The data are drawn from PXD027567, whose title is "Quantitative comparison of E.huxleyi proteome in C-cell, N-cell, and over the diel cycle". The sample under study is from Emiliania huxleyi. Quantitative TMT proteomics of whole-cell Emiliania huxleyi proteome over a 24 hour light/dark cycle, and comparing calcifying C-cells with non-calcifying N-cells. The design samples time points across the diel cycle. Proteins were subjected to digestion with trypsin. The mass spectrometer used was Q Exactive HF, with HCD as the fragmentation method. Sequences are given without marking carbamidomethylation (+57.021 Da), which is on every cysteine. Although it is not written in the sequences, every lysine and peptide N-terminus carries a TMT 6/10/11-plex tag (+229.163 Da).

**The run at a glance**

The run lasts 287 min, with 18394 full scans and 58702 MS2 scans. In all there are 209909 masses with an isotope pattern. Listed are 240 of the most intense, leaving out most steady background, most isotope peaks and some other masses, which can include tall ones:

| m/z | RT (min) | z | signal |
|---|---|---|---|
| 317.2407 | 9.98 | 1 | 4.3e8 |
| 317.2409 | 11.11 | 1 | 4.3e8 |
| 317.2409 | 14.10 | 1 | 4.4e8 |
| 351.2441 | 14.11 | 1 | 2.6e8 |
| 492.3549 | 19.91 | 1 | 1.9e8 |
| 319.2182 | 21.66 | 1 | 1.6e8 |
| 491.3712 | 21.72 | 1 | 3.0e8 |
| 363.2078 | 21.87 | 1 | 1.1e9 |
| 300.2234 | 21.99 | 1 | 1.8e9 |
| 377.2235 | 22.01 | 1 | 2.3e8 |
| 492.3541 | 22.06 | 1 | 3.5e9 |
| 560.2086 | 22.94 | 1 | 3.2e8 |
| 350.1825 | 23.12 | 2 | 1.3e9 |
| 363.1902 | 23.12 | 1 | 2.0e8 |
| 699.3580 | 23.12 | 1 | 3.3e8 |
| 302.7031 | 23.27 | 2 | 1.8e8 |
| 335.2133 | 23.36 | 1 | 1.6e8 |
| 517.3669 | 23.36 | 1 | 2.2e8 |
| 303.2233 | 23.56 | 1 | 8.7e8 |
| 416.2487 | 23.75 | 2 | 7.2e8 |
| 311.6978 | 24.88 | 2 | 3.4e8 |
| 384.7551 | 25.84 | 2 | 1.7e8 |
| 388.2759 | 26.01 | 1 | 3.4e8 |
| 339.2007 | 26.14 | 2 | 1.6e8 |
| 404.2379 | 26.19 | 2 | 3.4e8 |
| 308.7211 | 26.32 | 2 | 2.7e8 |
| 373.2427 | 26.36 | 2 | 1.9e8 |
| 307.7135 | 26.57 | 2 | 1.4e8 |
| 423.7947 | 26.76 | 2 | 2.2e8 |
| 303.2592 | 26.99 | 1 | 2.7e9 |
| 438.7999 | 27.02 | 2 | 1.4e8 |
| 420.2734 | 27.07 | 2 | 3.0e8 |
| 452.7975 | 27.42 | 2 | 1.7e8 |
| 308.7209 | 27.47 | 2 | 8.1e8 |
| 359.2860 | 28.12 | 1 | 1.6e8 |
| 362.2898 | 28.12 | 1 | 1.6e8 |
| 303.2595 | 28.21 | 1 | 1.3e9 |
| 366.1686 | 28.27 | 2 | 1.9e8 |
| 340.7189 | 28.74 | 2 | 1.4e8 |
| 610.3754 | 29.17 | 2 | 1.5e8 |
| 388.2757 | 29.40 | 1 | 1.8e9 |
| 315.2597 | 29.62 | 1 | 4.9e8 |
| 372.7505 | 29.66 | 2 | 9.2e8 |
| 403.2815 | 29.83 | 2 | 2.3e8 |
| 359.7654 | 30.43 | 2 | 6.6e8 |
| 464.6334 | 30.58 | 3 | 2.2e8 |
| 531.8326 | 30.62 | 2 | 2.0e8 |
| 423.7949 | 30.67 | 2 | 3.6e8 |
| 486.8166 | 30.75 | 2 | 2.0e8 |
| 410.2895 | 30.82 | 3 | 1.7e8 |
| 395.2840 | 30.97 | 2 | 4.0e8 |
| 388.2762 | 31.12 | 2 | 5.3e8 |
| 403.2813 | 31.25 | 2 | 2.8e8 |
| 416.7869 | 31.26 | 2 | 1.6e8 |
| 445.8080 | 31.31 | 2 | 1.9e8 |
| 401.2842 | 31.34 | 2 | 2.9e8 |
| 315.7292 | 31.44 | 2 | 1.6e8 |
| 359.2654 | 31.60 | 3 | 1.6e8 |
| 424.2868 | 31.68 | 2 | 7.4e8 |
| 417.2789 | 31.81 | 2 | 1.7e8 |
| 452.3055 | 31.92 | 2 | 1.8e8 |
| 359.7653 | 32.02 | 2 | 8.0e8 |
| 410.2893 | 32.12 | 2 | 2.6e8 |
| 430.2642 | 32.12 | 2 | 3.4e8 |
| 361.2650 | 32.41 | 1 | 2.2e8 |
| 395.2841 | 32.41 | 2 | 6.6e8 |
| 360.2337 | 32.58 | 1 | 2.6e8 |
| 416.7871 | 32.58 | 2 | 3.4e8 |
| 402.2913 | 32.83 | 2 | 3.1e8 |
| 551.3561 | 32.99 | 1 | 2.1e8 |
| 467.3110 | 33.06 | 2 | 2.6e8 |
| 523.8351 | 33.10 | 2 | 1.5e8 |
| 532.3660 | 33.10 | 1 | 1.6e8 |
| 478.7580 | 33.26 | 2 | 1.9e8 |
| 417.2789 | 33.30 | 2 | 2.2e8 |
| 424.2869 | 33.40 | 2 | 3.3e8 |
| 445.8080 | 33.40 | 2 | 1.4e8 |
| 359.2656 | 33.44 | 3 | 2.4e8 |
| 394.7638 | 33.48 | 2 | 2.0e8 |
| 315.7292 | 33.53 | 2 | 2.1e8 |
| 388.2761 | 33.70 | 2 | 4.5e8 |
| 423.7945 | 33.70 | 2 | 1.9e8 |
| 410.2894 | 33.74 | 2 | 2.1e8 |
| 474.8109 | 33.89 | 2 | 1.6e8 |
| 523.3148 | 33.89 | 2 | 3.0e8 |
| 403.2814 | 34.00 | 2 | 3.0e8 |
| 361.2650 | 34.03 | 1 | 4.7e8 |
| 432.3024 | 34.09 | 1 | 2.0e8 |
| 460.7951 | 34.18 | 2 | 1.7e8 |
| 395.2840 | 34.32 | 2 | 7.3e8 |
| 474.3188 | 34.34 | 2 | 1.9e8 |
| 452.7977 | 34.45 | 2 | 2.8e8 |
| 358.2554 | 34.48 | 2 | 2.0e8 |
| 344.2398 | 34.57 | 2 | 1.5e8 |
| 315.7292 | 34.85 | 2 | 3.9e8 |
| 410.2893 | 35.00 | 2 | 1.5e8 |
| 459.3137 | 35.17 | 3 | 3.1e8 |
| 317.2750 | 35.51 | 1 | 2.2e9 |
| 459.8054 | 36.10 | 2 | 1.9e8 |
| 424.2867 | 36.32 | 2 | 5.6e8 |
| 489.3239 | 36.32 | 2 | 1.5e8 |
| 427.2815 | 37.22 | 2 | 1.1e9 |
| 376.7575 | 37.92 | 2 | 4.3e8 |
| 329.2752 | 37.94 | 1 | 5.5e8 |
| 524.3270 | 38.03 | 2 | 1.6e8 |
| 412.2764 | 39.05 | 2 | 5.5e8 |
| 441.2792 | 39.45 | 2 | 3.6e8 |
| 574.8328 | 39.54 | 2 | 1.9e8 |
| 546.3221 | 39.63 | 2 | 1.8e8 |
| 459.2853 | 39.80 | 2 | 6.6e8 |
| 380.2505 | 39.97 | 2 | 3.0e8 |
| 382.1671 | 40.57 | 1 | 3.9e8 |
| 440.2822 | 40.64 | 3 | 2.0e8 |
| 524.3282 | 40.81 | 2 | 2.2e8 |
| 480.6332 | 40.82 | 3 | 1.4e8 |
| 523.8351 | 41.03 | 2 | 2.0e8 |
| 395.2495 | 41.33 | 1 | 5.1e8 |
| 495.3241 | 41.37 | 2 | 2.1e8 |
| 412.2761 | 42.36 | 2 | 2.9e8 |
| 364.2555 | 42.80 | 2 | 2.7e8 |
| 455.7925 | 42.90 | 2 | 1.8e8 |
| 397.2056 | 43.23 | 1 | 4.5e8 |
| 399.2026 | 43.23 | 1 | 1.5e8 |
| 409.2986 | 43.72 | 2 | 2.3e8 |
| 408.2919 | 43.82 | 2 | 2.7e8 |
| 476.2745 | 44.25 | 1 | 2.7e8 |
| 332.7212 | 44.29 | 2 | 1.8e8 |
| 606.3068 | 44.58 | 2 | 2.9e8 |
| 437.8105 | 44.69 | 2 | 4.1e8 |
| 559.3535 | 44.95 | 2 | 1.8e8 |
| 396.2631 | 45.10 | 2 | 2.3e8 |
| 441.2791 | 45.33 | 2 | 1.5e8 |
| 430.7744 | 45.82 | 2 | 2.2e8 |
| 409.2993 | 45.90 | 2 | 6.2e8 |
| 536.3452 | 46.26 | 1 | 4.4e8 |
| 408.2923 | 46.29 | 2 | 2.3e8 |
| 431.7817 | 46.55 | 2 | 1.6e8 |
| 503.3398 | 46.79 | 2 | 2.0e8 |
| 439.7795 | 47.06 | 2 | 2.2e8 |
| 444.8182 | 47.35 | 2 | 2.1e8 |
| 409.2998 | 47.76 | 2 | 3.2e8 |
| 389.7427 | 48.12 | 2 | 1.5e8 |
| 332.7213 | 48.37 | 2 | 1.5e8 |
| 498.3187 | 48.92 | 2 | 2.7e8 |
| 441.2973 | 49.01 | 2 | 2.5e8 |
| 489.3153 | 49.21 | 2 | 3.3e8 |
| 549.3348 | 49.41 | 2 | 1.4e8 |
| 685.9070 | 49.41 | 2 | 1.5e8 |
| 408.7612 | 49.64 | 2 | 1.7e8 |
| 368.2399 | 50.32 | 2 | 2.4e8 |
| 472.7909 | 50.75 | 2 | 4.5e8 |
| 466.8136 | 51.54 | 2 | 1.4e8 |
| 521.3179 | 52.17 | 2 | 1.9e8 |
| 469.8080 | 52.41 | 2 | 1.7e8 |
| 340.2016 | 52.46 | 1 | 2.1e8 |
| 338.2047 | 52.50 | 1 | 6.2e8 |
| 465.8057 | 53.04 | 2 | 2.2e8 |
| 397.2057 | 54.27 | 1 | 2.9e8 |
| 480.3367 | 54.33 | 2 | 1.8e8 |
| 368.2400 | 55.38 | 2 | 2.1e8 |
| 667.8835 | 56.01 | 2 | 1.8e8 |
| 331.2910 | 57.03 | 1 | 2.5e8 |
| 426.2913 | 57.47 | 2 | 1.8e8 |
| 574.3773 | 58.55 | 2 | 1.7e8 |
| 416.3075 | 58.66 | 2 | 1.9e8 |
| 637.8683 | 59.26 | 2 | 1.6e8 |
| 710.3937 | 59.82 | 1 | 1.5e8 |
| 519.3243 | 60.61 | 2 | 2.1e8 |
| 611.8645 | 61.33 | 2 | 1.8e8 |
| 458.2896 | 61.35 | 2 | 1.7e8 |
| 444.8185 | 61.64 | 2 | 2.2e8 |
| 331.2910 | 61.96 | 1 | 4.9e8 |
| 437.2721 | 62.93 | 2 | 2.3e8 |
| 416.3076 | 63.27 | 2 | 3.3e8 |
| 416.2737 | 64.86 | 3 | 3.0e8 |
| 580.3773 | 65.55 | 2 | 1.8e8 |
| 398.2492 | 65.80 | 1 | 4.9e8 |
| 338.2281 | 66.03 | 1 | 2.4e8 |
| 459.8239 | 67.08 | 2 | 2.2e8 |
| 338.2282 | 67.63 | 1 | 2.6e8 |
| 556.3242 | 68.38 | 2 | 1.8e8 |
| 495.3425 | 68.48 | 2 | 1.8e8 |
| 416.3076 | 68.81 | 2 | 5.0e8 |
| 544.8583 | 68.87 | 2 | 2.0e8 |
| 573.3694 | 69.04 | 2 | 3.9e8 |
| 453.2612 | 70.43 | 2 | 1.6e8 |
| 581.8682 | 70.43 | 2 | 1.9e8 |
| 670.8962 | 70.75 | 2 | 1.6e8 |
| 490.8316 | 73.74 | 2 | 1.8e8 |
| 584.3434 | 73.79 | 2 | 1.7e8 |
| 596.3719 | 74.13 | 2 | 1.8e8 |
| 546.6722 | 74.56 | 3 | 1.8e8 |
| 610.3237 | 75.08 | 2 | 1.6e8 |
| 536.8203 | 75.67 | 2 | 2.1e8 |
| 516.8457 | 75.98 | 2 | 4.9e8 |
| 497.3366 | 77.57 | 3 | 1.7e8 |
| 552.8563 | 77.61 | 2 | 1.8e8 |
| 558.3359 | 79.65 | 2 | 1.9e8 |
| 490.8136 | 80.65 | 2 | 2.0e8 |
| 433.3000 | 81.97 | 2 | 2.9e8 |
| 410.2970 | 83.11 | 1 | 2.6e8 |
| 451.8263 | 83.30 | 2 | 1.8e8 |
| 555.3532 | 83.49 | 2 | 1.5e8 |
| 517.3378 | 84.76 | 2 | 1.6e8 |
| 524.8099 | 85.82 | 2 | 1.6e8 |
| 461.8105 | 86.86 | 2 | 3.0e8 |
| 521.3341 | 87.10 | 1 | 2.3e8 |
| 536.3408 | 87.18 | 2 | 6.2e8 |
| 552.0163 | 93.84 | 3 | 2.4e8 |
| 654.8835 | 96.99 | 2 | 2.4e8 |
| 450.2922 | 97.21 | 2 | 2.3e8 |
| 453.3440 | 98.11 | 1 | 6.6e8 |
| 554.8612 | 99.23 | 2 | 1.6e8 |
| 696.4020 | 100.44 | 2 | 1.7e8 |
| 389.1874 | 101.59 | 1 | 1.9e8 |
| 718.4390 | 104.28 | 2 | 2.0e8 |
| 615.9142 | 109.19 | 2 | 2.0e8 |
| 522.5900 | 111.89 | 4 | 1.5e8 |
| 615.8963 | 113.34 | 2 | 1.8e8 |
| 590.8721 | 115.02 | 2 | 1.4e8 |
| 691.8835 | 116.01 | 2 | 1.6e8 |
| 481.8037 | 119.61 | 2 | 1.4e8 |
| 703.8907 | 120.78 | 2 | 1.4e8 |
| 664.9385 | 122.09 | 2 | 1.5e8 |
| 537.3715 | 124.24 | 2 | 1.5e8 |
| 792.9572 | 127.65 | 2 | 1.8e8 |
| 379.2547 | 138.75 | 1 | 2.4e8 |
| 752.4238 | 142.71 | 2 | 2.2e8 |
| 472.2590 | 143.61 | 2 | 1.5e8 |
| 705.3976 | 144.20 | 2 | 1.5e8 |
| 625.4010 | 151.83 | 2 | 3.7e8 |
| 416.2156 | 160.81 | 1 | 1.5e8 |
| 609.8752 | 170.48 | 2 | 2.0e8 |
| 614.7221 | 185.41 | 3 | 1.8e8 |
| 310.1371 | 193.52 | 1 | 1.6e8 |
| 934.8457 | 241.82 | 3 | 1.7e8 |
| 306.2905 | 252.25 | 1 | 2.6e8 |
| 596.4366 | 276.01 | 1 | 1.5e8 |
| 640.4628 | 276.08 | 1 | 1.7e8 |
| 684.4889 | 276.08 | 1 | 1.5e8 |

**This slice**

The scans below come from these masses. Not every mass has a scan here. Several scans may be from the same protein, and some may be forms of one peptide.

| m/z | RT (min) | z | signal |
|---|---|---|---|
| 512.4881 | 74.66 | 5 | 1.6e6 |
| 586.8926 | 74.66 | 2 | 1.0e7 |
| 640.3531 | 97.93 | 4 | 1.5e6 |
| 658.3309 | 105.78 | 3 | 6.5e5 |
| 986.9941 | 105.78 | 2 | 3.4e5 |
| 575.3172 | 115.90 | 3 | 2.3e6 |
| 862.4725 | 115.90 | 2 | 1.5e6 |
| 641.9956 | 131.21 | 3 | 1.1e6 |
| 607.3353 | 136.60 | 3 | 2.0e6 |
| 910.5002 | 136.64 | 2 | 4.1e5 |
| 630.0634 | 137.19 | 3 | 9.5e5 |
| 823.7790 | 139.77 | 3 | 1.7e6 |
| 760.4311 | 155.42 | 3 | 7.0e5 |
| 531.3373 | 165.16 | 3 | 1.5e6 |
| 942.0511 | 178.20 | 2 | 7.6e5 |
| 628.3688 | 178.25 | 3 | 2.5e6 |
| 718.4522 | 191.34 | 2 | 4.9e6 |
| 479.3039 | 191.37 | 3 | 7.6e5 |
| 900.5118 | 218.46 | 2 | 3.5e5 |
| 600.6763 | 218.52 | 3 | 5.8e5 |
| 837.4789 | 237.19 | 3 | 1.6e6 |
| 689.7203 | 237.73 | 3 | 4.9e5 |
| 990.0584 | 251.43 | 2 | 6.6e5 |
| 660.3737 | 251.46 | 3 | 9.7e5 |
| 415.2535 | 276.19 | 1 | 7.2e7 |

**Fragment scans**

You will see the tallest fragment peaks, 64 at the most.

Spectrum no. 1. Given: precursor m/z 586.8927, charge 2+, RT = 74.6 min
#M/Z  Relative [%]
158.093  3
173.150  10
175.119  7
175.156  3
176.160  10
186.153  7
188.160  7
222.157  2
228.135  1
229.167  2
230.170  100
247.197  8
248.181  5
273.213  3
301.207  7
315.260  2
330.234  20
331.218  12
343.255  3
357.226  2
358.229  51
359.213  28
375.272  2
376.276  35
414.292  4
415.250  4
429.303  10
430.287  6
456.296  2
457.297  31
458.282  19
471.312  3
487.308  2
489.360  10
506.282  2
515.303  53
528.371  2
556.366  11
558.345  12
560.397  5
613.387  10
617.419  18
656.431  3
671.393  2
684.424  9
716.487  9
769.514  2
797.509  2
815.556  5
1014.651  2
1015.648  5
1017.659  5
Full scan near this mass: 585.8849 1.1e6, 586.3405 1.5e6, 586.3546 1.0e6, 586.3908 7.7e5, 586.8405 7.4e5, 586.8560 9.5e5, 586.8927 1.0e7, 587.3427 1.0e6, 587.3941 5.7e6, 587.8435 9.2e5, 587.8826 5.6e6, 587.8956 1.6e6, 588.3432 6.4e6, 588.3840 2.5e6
Peptide matches:
1. QVVGAIK: probable, 95%
Protein: Uroporphyrinogen decarboxylase (UROD1, R1G0H9)
Ion assignments:
internal VGA: 228.135
cleaved tag: 230.170
a(1): 330.234
b(1): 358.229
y(1): 376.276
a(2): 429.303
b(2): 457.297
y(2): 489.360
a(3): 528.371
b(3): 556.366
y(3): 560.397
b(4): 613.387
y(4): 617.419
a(5): 656.431
b(5): 684.424
y(5): 716.487
a(6): 769.514
b(6): 797.509
y(6): 815.556

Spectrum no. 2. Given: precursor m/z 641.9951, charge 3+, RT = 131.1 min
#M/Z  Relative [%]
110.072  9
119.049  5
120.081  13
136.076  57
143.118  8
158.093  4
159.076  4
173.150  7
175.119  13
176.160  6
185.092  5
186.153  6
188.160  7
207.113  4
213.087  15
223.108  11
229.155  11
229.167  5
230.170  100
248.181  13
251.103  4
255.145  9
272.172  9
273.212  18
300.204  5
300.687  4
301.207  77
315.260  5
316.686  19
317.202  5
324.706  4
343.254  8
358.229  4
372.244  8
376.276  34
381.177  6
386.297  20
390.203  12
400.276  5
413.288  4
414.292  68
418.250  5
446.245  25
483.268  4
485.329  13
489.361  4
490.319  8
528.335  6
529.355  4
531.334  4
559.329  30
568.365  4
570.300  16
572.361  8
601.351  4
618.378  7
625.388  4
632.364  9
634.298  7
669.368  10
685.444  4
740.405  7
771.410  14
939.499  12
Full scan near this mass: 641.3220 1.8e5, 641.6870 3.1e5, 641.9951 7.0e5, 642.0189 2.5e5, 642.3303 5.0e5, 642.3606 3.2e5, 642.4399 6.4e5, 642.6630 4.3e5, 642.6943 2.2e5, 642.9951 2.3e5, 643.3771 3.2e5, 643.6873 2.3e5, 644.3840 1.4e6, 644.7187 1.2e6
Peptide matches:
1. SEIPDVSYAVSM(ox)QPR: probable, 85%
Protein: Uroporphyrinogen decarboxylase (UROD1, R1G0H9)
Ion assignments:
immonium Y: 136.076
y(1)-NH3: 158.093
y(1): 175.119
cleaved tag: 230.170
y(2)-NH3: 255.145
y(2): 272.172
b(1): 317.202
a(2): 418.250
b(2): 446.245
y(4)-CH4SO: 483.268
a(3): 531.334
b(3): 559.329
y(5)-CH4SO: 570.300
y(5): 634.298
y(6)-CH4SO: 669.368
y(7)-CH4SO: 740.405
b(5): 771.410
b(7)-H2O: 939.499

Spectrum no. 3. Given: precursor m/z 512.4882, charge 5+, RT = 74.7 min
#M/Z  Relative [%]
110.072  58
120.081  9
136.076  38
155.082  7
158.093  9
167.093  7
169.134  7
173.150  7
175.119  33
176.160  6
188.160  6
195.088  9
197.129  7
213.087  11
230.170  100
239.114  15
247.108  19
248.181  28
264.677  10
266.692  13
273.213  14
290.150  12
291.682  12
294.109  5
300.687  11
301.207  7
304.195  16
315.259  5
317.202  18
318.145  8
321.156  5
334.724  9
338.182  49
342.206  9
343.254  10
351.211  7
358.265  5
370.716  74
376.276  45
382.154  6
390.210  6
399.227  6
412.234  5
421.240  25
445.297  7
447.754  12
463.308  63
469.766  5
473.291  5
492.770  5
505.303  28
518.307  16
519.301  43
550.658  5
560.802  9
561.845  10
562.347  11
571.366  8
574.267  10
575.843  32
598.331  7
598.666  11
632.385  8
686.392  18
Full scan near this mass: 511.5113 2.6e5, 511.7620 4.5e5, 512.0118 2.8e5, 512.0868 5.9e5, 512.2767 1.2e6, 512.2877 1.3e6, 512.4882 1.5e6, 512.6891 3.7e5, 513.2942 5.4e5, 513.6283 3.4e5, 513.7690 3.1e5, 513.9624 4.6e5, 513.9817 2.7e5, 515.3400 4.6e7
Peptide matches:
1. AARPDTPVIIYM(ox)APDTHSK isolated at M+1: probable, 90%
Protein: Uroporphyrinogen decarboxylase (UROD1, R1G0H9)
Ion assignments:
immonium H: 110.072
immonium Y: 136.076
internal PV-CO: 169.134
internal PV: 197.129
internal PD: 213.087
cleaved tag: 230.170
internal TH: 239.114
b(3)(2+): 264.677
a(1): 273.213
y(3)-H2O(2+): 291.682
y(3)(2+): 300.687
b(1): 301.207
b(4)-H2O(2+): 304.195
y(4)-H2O(2+): 342.206
y(4)(2+): 351.211
y(1)-H2O: 358.265
b(5)(2+): 370.716
y(1): 376.276
b(6)-H2O(2+): 412.234
b(6)(2+): 421.240
y(2)-H2O: 445.297
y(2): 463.308
b(7)(2+): 469.766
y(7)(2+): 492.770
b(8)(2+): 519.301
b(9)(2+): 575.843
b(10)(2+): 632.385

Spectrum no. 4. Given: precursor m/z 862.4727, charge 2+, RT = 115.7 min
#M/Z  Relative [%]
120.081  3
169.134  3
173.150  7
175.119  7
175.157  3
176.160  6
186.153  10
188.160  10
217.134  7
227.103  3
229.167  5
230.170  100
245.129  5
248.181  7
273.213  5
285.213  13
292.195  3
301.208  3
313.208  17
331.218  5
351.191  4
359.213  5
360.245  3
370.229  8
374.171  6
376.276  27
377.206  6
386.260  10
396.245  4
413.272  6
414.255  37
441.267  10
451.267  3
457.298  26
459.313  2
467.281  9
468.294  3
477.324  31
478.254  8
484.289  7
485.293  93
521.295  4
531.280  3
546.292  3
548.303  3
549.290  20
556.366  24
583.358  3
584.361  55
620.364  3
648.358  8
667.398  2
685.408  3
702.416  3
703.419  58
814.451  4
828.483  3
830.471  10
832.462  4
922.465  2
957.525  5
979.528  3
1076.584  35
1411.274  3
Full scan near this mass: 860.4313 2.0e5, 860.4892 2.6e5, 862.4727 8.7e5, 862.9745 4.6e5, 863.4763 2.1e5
Peptide matches:
1. M(ox)TAVPFEPETK: confident, 99%
Protein: Uroporphyrinogen decarboxylase (UROD1, R1G0H9)
Ion assignments:
immonium F: 120.081
cleaved tag: 230.170
internal PFE: 374.171
y(1): 376.276
b(1): 377.206
b(2)-CH4SO: 414.255
y(2)-H2O: 459.313
y(2): 477.324
b(2): 478.254
b(3)-CH4SO: 485.293
a(3): 521.295
b(3)-H2O: 531.280
b(3): 549.290
b(4)-CH4SO: 584.361
a(4): 620.364
b(4): 648.358
y(4)-H2O: 685.408
y(4): 703.419
y(5)-H2O: 814.451
b(6)-CH4SO: 828.483
parent-CH4SO(2+): 830.471
y(5): 832.462
b(7)-CH4SO: 957.525
y(6): 979.528
y(7): 1076.584

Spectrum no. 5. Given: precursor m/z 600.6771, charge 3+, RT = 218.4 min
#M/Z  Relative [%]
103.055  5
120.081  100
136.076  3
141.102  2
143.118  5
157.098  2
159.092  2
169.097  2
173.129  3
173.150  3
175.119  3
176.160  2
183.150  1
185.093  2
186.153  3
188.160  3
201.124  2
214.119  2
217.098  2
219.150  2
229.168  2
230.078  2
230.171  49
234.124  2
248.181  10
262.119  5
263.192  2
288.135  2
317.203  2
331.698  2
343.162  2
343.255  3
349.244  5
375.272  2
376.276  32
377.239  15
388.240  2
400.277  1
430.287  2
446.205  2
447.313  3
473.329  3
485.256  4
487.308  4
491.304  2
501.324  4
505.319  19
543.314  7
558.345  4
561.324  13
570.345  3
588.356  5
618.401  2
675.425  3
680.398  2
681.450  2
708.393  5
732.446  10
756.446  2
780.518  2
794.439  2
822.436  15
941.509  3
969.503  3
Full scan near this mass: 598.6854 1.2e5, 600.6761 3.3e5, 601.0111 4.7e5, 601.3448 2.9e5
Peptide matches:
1. FPSFNFVGGLEK: confident, 99%
Protein: Thioredoxin domain-containing protein (EMIHUDRAFT_212355, R1DST2)
Ion assignments:
immonium F: 120.081
internal VG: 157.098
internal PS: 185.093
internal VGG: 214.119
cleaved tag: 230.171
internal FN-CO: 234.124
internal FN: 262.119
a(1): 349.244
y(1): 376.276
b(1): 377.239
internal PSFN: 446.205
y(2)-H2O: 487.308
y(2): 505.319
b(3)-H2O: 543.314
b(3): 561.324
y(3): 618.401
y(4): 675.425
a(4): 680.398
b(4): 708.393
y(5): 732.446
a(5): 794.439
b(5): 822.436
a(6): 941.509
b(6): 969.503

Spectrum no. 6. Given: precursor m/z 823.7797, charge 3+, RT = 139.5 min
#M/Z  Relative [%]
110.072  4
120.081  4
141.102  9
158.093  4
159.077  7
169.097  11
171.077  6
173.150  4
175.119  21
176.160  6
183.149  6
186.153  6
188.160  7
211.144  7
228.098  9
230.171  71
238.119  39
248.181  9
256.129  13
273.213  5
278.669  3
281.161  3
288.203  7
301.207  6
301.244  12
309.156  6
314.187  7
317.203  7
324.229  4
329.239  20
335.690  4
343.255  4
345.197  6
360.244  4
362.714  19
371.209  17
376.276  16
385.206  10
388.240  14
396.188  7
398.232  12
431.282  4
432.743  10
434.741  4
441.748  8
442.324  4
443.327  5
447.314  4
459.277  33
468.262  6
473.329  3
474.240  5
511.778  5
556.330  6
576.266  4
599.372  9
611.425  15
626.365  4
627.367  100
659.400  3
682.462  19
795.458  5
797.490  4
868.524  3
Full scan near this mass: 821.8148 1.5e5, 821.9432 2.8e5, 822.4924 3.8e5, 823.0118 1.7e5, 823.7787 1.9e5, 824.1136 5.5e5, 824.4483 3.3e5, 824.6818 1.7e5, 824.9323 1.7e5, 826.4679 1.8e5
Peptide matches:
1. SAAPAPASASASSTSGAADAPLLLR: confident, 99%
Protein: Uroporphyrinogen decarboxylase (UROD1, R1G0H9)
Ion assignments:
y(1)-NH3: 158.093
y(1): 175.119
cleaved tag: 230.171
internal PAS-H2O: 238.119
internal PAS: 256.129
y(2): 288.203
b(1): 317.203
internal PLL: 324.229
a(2): 360.244
b(2): 388.240
a(3): 431.282
b(3): 459.277
b(4): 556.330
a(5): 599.372
y(5): 611.425
b(5): 627.367
y(6): 682.462
b(7): 795.458
y(7): 797.490
y(8): 868.524

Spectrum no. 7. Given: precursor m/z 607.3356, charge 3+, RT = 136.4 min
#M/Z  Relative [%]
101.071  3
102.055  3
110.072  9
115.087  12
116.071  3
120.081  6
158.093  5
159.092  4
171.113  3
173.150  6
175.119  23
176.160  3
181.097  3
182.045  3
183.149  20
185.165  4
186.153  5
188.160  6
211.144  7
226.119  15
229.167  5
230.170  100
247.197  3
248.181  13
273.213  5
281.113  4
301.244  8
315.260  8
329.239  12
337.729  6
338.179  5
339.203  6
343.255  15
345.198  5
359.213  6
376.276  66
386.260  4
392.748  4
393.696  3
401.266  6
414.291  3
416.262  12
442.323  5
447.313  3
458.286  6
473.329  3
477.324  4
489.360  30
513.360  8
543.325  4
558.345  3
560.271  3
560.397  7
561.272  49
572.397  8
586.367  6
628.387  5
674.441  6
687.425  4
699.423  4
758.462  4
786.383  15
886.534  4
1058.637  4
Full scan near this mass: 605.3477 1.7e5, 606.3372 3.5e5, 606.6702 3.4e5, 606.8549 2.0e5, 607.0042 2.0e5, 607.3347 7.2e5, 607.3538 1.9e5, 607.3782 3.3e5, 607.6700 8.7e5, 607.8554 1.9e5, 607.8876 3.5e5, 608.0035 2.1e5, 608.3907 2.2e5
Peptide matches:
1. ESDPQLVADM(ox)LK: probable, 90%
Protein: Uroporphyrinogen decarboxylase (UROD1, R1G0H9)
Ion assignments:
immonium Q: 101.071
immonium E: 102.055
cleaved tag: 230.170
internal PQL: 339.203
b(1): 359.213
y(1): 376.276
y(2): 489.360
b(3): 561.272
y(3)-CH4SO: 572.397
y(4)-CH4SO: 687.425
y(5)-CH4SO: 758.462
b(5): 786.383
Apparently also in the isolation window: LAVDALVQR (2+), giving y(1) 175.119, b(2) 414.291, b(3) 513.360, y(5) 586.367, b(4) 628.387, b(5) 699.423

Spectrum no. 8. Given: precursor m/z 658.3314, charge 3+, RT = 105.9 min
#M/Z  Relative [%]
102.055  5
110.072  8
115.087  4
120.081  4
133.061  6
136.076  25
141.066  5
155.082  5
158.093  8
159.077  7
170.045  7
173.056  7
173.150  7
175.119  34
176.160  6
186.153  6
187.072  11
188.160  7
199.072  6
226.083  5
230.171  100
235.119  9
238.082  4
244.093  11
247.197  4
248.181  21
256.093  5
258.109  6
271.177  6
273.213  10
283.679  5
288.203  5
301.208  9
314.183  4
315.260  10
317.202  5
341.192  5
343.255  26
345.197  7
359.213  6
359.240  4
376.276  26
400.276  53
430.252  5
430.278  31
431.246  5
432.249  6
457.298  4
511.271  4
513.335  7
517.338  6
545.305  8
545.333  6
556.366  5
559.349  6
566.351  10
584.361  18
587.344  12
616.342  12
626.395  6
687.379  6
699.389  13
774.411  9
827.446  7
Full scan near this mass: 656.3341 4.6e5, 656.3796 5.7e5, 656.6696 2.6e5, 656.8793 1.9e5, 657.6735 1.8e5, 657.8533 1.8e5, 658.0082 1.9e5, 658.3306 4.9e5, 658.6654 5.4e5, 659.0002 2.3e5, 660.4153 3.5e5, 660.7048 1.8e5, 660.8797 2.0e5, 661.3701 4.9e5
Peptide matches:
1. LGPSDQADGESAADAALR: confident, 99%
Protein: 3-deoxy-7-phosphoheptulonate synthase (EMIHUDRAFT_450554, R1CPS0)
Ion assignments:
immonium E: 102.055
y(1)-NH3: 158.093
y(1): 175.119
cleaved tag: 230.171
internal ADG: 244.093
internal AAD: 258.109
y(2)-NH3: 271.177
y(2): 288.203
a(1): 315.260
b(1): 343.255
y(3): 359.240
b(2): 400.276
y(4): 430.278
y(5): 545.305
a(4): 556.366
b(4)-H2O: 566.351
b(4): 584.361
y(6): 616.342
y(7): 687.379
b(5): 699.389
y(8): 774.411
b(6): 827.446

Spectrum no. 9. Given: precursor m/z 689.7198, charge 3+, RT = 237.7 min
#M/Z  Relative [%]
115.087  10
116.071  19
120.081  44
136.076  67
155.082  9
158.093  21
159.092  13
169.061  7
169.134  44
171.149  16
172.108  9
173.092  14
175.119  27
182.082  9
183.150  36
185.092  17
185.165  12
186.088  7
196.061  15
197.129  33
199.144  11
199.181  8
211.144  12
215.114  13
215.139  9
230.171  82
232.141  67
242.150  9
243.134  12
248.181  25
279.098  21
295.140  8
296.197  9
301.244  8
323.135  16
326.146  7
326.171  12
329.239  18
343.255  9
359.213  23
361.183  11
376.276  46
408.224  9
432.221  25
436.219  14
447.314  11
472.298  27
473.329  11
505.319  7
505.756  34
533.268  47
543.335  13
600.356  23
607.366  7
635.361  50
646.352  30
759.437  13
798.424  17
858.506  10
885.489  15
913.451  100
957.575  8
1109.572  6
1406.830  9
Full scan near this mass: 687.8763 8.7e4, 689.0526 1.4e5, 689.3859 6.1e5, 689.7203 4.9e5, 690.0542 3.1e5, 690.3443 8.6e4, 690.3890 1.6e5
Peptide matches:
1. ELYYDPVVVLLTAEGR isolated at M+1: confident, 99%
Protein: Thioredoxin domain-containing protein (EMIHUDRAFT_212355, R1DST2)
Ion assignments:
immonium Y: 136.076
internal TA-H2O: 155.082
y(1)-NH3: 158.093
internal PV-CO: 169.134
internal VV-CO: 171.149
internal TA: 173.092
y(1): 175.119
internal PV: 197.129
internal VV: 199.144
y(2)-NH3: 215.114
internal LT: 215.139
cleaved tag: 230.171
y(2): 232.141
internal YD: 279.098
internal PVV: 296.197
b(1): 359.213
y(3): 361.183
y(4): 432.221
b(2): 472.298
y(5): 533.268
a(3): 607.366
b(3): 635.361
y(6): 646.352
y(7): 759.437
b(4): 798.424
y(8): 858.506
b(5): 913.451
y(9): 957.575
b(7): 1109.572

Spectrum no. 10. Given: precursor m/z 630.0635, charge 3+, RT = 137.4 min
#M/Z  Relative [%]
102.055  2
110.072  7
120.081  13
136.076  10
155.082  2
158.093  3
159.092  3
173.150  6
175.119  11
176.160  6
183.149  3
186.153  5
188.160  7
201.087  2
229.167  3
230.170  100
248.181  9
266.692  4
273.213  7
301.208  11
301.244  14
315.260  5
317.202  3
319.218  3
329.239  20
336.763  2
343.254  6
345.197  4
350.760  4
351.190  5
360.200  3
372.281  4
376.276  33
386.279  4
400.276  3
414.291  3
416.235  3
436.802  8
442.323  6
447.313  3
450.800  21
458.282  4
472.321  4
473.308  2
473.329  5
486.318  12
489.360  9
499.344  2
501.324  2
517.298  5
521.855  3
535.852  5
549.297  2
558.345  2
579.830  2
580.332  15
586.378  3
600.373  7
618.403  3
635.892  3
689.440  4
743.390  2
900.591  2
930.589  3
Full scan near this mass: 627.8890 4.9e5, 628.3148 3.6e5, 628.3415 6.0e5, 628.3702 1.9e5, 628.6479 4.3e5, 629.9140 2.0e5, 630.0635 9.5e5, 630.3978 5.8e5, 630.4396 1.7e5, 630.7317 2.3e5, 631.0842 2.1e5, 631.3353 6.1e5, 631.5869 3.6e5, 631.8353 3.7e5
Peptide matches:
1. LKAEAVEAELK: confident, 99%
Protein: Thioredoxin domain-containing protein (EMIHUDRAFT_212355, R1DST2)
Ion assignments:
immonium E: 102.055
cleaved tag: 230.170
a(1): 315.260
b(1): 343.254
b(2)(2+): 350.760
y(1): 376.276
b(3)(2+): 386.279
b(4)(2+): 450.800
b(5)(2+): 486.318
y(2): 489.360
b(6)(2+): 535.852
internal KAE: 558.345
b(7)(2+): 600.373
y(3): 618.403
b(8)(2+): 635.892
y(4): 689.440
b(4): 900.591

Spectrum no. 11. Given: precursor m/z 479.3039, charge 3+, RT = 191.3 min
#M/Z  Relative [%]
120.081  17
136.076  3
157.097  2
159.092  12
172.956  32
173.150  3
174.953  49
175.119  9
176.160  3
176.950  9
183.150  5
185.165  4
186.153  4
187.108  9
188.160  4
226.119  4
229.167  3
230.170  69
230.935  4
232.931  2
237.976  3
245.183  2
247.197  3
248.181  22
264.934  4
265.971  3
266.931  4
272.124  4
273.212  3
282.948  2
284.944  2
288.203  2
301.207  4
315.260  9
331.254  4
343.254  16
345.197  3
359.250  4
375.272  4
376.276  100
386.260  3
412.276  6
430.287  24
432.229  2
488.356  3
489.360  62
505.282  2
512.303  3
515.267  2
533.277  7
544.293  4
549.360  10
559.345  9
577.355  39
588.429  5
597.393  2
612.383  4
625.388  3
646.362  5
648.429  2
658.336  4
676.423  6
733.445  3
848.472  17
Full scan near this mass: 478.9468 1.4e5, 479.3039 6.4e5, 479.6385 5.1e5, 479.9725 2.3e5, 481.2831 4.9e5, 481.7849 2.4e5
Peptide matches:
1. ISFVGDVLK: confident, 99%
Protein: Uroporphyrinogen decarboxylase (UROD1, R1G0H9)
Ion assignments:
immonium F: 120.081
internal VG: 157.097
cleaved tag: 230.170
y(2)(2+): 245.183
internal VGD: 272.124
a(1): 315.260
b(1): 343.254
y(1)-NH3: 359.250
y(1): 376.276
b(2)-H2O: 412.276
b(2): 430.287
y(2): 489.360
a(3): 549.360
b(3)-H2O: 559.345
b(3): 577.355
y(3): 588.429
a(4): 648.429
b(4): 676.423
b(5): 733.445
b(6): 848.472

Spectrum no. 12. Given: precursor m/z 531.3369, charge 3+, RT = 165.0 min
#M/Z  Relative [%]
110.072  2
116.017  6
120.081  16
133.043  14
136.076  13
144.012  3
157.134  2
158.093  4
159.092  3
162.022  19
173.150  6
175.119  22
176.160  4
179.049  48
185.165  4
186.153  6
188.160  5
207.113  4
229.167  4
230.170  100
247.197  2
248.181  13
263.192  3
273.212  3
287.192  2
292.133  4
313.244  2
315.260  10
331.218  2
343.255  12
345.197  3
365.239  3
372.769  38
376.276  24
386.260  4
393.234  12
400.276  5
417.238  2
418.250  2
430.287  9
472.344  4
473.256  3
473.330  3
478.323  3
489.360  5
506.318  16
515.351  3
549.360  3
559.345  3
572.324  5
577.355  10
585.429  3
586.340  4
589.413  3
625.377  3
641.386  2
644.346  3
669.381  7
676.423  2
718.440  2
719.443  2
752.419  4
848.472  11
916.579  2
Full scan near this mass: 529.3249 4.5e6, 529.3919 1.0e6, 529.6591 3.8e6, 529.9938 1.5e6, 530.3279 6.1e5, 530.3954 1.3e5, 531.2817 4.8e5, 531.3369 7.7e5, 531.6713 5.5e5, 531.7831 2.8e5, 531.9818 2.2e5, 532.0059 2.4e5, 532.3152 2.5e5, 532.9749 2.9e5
Against scan 11, this peptide measures about 156.10 Da heavier. The peaks in common include scan 11's b(1), b(2), b(3), b(4) and b(6).
Peptide matches:
1. ISFVGDVLKR: confident, 99%
Protein: Uroporphyrinogen decarboxylase (UROD1, R1G0H9)
Ion assignments:
immonium F: 120.081
y(1)-NH3: 158.093
y(1): 175.119
cleaved tag: 230.170
a(1): 315.260
b(1): 343.255
y(4)(2+): 372.769
b(2): 430.287
y(2)-NH3: 515.351
a(3): 549.360
b(3)-H2O: 559.345
b(3): 577.355
y(9)(2+): 625.377
b(4): 676.423
b(6): 848.472
y(6): 916.579

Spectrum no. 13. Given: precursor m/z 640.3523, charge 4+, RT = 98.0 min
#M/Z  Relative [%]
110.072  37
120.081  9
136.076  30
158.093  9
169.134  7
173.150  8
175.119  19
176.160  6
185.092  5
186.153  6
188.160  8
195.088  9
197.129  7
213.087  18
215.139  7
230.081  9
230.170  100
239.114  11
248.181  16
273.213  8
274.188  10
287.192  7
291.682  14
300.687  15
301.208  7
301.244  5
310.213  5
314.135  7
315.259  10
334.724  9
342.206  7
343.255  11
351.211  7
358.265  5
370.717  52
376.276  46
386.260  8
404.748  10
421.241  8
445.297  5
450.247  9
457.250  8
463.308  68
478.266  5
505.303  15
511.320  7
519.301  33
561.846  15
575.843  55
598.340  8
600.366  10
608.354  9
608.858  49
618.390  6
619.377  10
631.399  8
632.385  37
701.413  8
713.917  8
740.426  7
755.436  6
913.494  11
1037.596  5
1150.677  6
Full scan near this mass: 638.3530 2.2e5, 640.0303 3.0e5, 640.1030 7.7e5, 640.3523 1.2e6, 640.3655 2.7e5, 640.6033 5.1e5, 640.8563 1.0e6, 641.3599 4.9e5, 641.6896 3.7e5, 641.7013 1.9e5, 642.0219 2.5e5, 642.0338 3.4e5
Peptide matches:
1. AARPDTPVIIYM(ox)APDTHSK isolated at M+1: confident, 99%
Protein: Uroporphyrinogen decarboxylase (UROD1, R1G0H9)
Ion assignments:
immonium H: 110.072
immonium Y: 136.076
internal PV-CO: 169.134
internal PD-CO: 185.092
internal PV: 197.129
internal PD: 213.087
cleaved tag: 230.170
internal TH: 239.114
a(1): 273.213
y(3)-H2O(2+): 291.682
y(3)(2+): 300.687
b(1): 301.208
internal PVI: 310.213
internal PDT: 314.135
y(4)-H2O(2+): 342.206
y(4)(2+): 351.211
y(1)-H2O: 358.265
b(5)(2+): 370.717
y(1): 376.276
b(6)(2+): 421.241
y(2)-H2O: 445.297
y(6)(2+): 457.250
y(2): 463.308
b(3)-NH3: 511.320
b(8)(2+): 519.301
b(9)(2+): 575.843
y(3): 600.366
b(10)(2+): 632.385
y(4): 701.413
b(11)(2+): 713.917
b(5): 740.426
y(6): 913.494
b(8): 1037.596
b(9): 1150.677

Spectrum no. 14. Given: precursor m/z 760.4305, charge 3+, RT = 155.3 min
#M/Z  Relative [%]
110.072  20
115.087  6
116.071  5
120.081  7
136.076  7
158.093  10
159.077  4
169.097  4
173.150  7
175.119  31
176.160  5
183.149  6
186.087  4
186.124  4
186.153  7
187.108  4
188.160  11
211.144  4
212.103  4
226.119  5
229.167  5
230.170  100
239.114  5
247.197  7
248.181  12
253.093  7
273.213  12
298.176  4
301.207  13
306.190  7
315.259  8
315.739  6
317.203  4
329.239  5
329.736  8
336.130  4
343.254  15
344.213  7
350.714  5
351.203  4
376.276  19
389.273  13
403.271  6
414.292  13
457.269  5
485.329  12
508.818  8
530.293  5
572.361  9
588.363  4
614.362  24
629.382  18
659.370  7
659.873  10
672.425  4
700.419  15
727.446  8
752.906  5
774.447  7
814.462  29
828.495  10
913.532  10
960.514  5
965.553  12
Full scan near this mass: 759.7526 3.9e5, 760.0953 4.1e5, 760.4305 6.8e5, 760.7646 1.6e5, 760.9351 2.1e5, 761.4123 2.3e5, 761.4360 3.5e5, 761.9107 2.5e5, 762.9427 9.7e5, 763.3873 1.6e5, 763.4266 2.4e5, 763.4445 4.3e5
Peptide matches:
1. LAASGANVVSVDHTLPISAAR isolated at M+1: confident, 99%
Protein: Uroporphyrinogen decarboxylase (UROD1, R1G0H9)
Ion assignments:
immonium H: 110.072
y(1)-NH3: 158.093
y(1): 175.119
cleaved tag: 230.170
internal PIS: 298.176
a(1): 315.259
b(1): 343.254
b(2): 414.292
b(3): 485.329
b(4): 572.361
y(6): 614.362
b(5): 629.382
a(6): 672.425
b(6): 700.419
y(7): 727.446
b(7): 814.462
y(8): 828.495
b(8): 913.532
y(9): 965.553

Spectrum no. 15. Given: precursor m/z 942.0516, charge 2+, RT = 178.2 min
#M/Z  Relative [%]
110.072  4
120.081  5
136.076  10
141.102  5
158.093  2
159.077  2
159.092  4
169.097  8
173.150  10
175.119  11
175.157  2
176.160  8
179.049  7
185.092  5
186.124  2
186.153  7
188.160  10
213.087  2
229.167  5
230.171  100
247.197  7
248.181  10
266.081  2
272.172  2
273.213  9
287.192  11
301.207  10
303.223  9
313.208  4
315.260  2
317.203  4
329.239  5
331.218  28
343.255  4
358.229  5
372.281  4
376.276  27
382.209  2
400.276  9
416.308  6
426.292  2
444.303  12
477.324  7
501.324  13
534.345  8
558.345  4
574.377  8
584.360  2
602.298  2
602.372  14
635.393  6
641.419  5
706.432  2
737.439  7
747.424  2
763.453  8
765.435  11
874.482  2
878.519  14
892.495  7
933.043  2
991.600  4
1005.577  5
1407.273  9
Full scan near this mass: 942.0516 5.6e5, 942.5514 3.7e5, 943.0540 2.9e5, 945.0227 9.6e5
Peptide matches:
1. TLGTYLIEGATGTK: confident, 99%
Protein: Uroporphyrinogen decarboxylase (UROD1, R1G0H9)
Ion assignments:
immonium Y: 136.076
cleaved tag: 230.171
a(1): 303.223
b(1): 331.218
y(1): 376.276
a(2): 416.308
b(2)-H2O: 426.292
b(2): 444.303
y(2): 477.324
b(3): 501.324
y(3): 534.345
a(4): 574.377
b(4)-H2O: 584.360
b(4): 602.372
y(4): 635.393
y(5): 706.432
a(5): 737.439
b(5)-H2O: 747.424
y(6): 763.453
b(5): 765.435
y(7)-H2O: 874.482
b(6): 878.519
y(7): 892.495
parent-H2O(2+): 933.043
b(7): 991.600
y(8): 1005.577

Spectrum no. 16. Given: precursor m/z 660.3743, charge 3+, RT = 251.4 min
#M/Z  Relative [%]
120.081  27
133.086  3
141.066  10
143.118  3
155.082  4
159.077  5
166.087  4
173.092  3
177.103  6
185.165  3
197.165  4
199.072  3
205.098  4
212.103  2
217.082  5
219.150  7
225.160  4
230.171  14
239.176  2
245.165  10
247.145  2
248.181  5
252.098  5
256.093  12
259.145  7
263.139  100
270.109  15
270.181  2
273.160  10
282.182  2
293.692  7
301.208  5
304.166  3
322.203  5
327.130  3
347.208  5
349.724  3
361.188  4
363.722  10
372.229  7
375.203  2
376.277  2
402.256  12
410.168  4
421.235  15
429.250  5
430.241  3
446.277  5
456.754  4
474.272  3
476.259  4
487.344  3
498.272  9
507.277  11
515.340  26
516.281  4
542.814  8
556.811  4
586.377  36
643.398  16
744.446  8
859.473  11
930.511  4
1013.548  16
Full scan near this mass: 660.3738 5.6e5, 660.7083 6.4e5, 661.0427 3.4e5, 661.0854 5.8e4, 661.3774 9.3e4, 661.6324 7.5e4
Peptide matches:
1. ATLAGTDATVLGFVGLPF: confident, 99%
Protein: Uroporphyrinogen decarboxylase (UROD1, R1G0H9)
Ion assignments:
immonium F: 120.081
internal GT-H2O: 141.066
internal AT-H2O: 155.082
internal GT: 159.077
y(1): 166.087
internal AT: 173.092
internal GF-CO: 177.103
internal TD-H2O: 199.072
internal GF: 205.098
internal TD: 217.082
internal FV-CO: 219.150
cleaved tag: 230.171
internal FV: 247.145
y(2): 263.139
internal VLG: 270.181
b(1): 301.208
internal GFV: 304.166
internal GFVG: 361.188
b(2): 402.256
a(3): 487.344
b(3): 515.340
b(4): 586.377
b(5): 643.398
b(6): 744.446
b(7): 859.473
b(8): 930.511
b(9)-H2O: 1013.548

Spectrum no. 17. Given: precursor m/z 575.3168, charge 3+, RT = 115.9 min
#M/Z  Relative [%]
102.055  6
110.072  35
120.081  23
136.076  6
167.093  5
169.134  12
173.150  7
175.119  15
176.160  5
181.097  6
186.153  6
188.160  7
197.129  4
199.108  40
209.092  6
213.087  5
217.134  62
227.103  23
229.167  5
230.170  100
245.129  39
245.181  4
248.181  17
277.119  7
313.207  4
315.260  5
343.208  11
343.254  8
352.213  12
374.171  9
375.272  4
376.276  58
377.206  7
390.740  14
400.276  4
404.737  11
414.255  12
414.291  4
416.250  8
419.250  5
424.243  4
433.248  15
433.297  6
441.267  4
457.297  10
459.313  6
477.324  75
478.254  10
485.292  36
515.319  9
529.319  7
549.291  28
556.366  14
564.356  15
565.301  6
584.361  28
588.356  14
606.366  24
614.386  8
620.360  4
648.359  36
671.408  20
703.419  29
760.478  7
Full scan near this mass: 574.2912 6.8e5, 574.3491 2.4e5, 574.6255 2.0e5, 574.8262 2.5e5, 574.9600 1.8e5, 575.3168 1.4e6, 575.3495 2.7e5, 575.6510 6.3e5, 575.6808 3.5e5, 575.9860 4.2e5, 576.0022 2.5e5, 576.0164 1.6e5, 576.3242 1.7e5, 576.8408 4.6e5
The same neutral mass as scan 4, at another charge and at about the same time. Recurring here: scan 4's b(1), b(2), b(3), b(4), y(1), y(2) and y(4).
Peptide matches:
1. M(ox)TAVPFEPETK: confident, 99%
Protein: Uroporphyrinogen decarboxylase (UROD1, R1G0H9)
Ion assignments:
immonium E: 102.055
immonium F: 120.081
cleaved tag: 230.170
y(4)-H2O(2+): 343.208
y(4)(2+): 352.213
internal PFE: 374.171
y(1): 376.276
b(1): 377.206
b(2)-CH4SO: 414.255
y(2)-H2O: 459.313
y(2): 477.324
b(2): 478.254
b(3)-CH4SO: 485.292
b(3): 549.291
b(4)-CH4SO: 584.361
y(3)-H2O: 588.356
y(3): 606.366
a(4): 620.360
b(4): 648.359
y(4): 703.419

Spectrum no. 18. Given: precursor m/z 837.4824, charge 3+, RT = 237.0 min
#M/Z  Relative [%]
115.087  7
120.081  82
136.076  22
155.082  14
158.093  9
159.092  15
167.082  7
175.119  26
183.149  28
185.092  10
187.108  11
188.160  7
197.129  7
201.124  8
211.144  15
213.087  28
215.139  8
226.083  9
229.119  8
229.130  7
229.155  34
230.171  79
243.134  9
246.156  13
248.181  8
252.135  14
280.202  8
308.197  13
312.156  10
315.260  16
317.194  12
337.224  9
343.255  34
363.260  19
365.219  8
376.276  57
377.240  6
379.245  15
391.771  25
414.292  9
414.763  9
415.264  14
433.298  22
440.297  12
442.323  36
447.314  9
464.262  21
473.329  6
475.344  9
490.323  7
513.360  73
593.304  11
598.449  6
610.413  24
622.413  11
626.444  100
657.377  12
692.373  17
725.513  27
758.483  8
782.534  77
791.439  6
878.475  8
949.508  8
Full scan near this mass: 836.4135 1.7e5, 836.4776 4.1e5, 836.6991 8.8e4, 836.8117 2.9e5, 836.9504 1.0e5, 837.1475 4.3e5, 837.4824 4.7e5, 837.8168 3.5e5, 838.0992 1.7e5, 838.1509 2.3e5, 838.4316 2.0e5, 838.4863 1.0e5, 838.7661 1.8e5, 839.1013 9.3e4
Peptide matches:
1. LVALVGPPLLENDASVVEFAAR isolated at M+1: confident, 99%
Protein: 3-deoxy-7-phosphoheptulonate synthase (EMIHUDRAFT_450554, R1CPS0)
Ion assignments:
immonium F: 120.081
internal GP: 155.082
y(1)-NH3: 158.093
y(1): 175.119
internal PL-CO: 183.149
internal SV: 187.108
internal VE-CO: 201.124
internal PL: 211.144
internal LE-CO: 215.139
internal VE: 229.119
y(2)-NH3: 229.130
cleaved tag: 230.171
internal LE: 243.134
y(2): 246.156
internal GPP: 252.135
internal PPL: 308.197
a(1): 315.260
y(3): 317.194
b(1): 343.255
internal GPPL: 365.219
b(2): 442.323
y(4): 464.262
b(3): 513.360
y(5): 593.304
a(4): 598.449
b(4): 626.444
y(6): 692.373
b(5): 725.513
b(6): 782.534
y(7): 791.439
y(8): 878.475
y(9): 949.508

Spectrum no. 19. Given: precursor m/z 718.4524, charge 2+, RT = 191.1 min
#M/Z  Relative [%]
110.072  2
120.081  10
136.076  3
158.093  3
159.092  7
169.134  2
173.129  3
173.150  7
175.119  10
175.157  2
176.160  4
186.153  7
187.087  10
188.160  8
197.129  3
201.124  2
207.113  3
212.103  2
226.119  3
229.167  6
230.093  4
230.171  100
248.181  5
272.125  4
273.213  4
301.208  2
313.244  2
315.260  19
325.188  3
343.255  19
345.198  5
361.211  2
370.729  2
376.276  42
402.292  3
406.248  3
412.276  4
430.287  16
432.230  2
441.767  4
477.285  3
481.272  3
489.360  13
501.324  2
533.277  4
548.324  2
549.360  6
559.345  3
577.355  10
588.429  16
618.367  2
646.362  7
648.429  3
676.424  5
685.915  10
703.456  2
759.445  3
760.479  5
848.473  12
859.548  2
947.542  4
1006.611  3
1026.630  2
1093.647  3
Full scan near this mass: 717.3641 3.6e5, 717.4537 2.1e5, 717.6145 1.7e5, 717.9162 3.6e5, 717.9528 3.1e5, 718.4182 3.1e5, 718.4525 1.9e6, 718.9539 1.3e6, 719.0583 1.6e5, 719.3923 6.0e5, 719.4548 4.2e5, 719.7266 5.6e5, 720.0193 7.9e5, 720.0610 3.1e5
The same neutral mass as scan 11, in a different charge state and at about the same time. Recurring here: that scan's b(1), b(2), b(3), b(4), b(6), y(1), y(2) and y(3).
Peptide matches:
1. ISFVGDVLK: confident, 99%
Protein: Uroporphyrinogen decarboxylase (UROD1, R1G0H9)
Ion assignments:
immonium F: 120.081
cleaved tag: 230.171
internal VGD: 272.125
a(1): 315.260
b(1): 343.255
y(1): 376.276
a(2): 402.292
b(2)-H2O: 412.276
b(2): 430.287
y(2): 489.360
a(3): 549.360
b(3)-H2O: 559.345
b(3): 577.355
y(3): 588.429
a(4): 648.429
b(4): 676.424
y(4): 703.456
y(5): 760.479
b(6): 848.473
y(6): 859.548
b(7): 947.542
y(7): 1006.611
y(8): 1093.647

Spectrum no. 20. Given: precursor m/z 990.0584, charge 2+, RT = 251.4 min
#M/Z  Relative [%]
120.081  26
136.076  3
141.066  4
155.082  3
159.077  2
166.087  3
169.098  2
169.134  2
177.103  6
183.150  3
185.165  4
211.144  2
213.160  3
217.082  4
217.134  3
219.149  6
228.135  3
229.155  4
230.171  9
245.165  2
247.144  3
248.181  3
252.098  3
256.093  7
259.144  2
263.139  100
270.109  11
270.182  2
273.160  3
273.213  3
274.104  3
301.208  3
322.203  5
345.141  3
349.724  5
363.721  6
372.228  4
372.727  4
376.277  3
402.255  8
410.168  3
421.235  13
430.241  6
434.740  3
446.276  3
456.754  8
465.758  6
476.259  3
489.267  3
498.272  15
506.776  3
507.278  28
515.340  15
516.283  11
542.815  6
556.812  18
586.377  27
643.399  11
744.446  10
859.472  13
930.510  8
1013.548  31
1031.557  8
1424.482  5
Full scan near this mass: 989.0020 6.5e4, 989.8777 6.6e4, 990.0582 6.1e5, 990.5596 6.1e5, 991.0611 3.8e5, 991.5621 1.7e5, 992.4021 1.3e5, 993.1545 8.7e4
The same neutral mass as scan 16, at another charge and at about the same time. The peaks in common include scan 16's b(3), b(4), b(5), b(6), b(7), b(8), y(1) and y(2).
Peptide matches:
1. ATLAGTDATVLGFVGLPF: confident, 99%
Protein: Uroporphyrinogen decarboxylase (UROD1, R1G0H9)
Ion assignments:
immonium F: 120.081
internal GT-H2O: 141.066
internal GT: 159.077
y(1): 166.087
internal LP-CO: 183.150
internal VL-CO: 185.165
internal LP: 211.144
internal VL: 213.160
internal TD: 217.082
internal FV-CO: 219.149
cleaved tag: 230.171
internal FV: 247.144
internal GTD-H2O: 256.093
y(2): 263.139
internal VLG: 270.182
a(1): 273.213
internal GTD: 274.104
b(1): 301.208
internal AGTD: 345.141
b(2): 402.255
b(3): 515.340
b(4): 586.377
b(5): 643.399
b(6): 744.446
b(7): 859.472
b(8): 930.510
b(9)-H2O: 1013.548
b(9): 1031.557

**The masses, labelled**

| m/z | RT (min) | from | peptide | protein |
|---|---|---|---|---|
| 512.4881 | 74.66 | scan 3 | AARPDTPVIIYM(ox)APDTHSK isolated at M+1 | UROD1 |
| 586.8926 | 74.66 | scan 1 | QVVGAIK | UROD1 |
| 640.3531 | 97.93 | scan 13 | AARPDTPVIIYM(ox)APDTHSK isolated at M+1 | UROD1 |
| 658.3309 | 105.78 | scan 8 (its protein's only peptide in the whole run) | LGPSDQADGESAADAALR | 3-deoxy-7-phosphoheptulonate synthase (R1CPS0) (rests on one peptide) |
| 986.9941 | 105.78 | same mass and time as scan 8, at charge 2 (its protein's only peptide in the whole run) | LGPSDQADGESAADAALR | 3-deoxy-7-phosphoheptulonate synthase (R1CPS0) (rests on one peptide) |
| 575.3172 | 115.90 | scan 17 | M(ox)TAVPFEPETK | UROD1 |
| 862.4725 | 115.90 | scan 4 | M(ox)TAVPFEPETK | UROD1 |
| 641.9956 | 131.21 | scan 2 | SEIPDVSYAVSM(ox)QPR | UROD1 |
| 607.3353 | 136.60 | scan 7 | ESDPQLVADM(ox)LK | UROD1 |
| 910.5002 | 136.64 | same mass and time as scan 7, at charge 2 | ESDPQLVADM(ox)LK | UROD1 |
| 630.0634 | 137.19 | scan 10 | LKAEAVEAELK | Thioredoxin domain-containing protein (R1DST2) |
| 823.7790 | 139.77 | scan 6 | SAAPAPASASASSTSGAADAPLLLR | UROD1 |
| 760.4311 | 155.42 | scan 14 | LAASGANVVSVDHTLPISAAR isolated at M+1 | UROD1 |
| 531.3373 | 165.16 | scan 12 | ISFVGDVLKR | UROD1 |
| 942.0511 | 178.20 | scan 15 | TLGTYLIEGATGTK | UROD1 |
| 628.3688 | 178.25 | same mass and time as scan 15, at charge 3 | TLGTYLIEGATGTK | UROD1 |
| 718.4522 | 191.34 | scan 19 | ISFVGDVLK | UROD1 |
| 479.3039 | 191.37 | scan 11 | ISFVGDVLK | UROD1 |
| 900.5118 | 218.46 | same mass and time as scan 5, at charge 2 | FPSFNFVGGLEK | Thioredoxin domain-containing protein (R1DST2) |
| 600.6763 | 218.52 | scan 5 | FPSFNFVGGLEK | Thioredoxin domain-containing protein (R1DST2) |
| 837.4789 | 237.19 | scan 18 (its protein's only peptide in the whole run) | LVALVGPPLLENDASVVEFAAR isolated at M+1 | 3-deoxy-7-phosphoheptulonate synthase (R1CPS0) (rests on one peptide) |
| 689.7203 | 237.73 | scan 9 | ELYYDPVVVLLTAEGR isolated at M+1 | Thioredoxin domain-containing protein (R1DST2) |
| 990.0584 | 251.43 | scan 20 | ATLAGTDATVLGFVGLPF | UROD1 |
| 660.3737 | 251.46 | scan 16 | ATLAGTDATVLGFVGLPF | UROD1 |
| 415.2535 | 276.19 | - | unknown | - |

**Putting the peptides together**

- Scans 1, 2, 3, 4, 6, 7, 11, 12, 13, 14, 15, 16, 17, 19 and 20: 11 peptides of Uroporphyrinogen decarboxylase (UROD1, R1G0H9). These scans cover residues 15-39, 78-92, 139-159, 162-193, 204-215, 261-286 and 294-314 of its 389 residues.
- Scans 5, 9 and 10: 3 peptides of Thioredoxin domain-containing protein (EMIHUDRAFT_212355, R1DST2). These scans cover residues 54-64, 188-199 and 220-235 of its 453 residues.
- Scans 8 and 18: 2 peptides of 3-deoxy-7-phosphoheptulonate synthase (EMIHUDRAFT_450554, R1CPS0). These scans cover residues 59-76 and 351-372 of its 682 residues.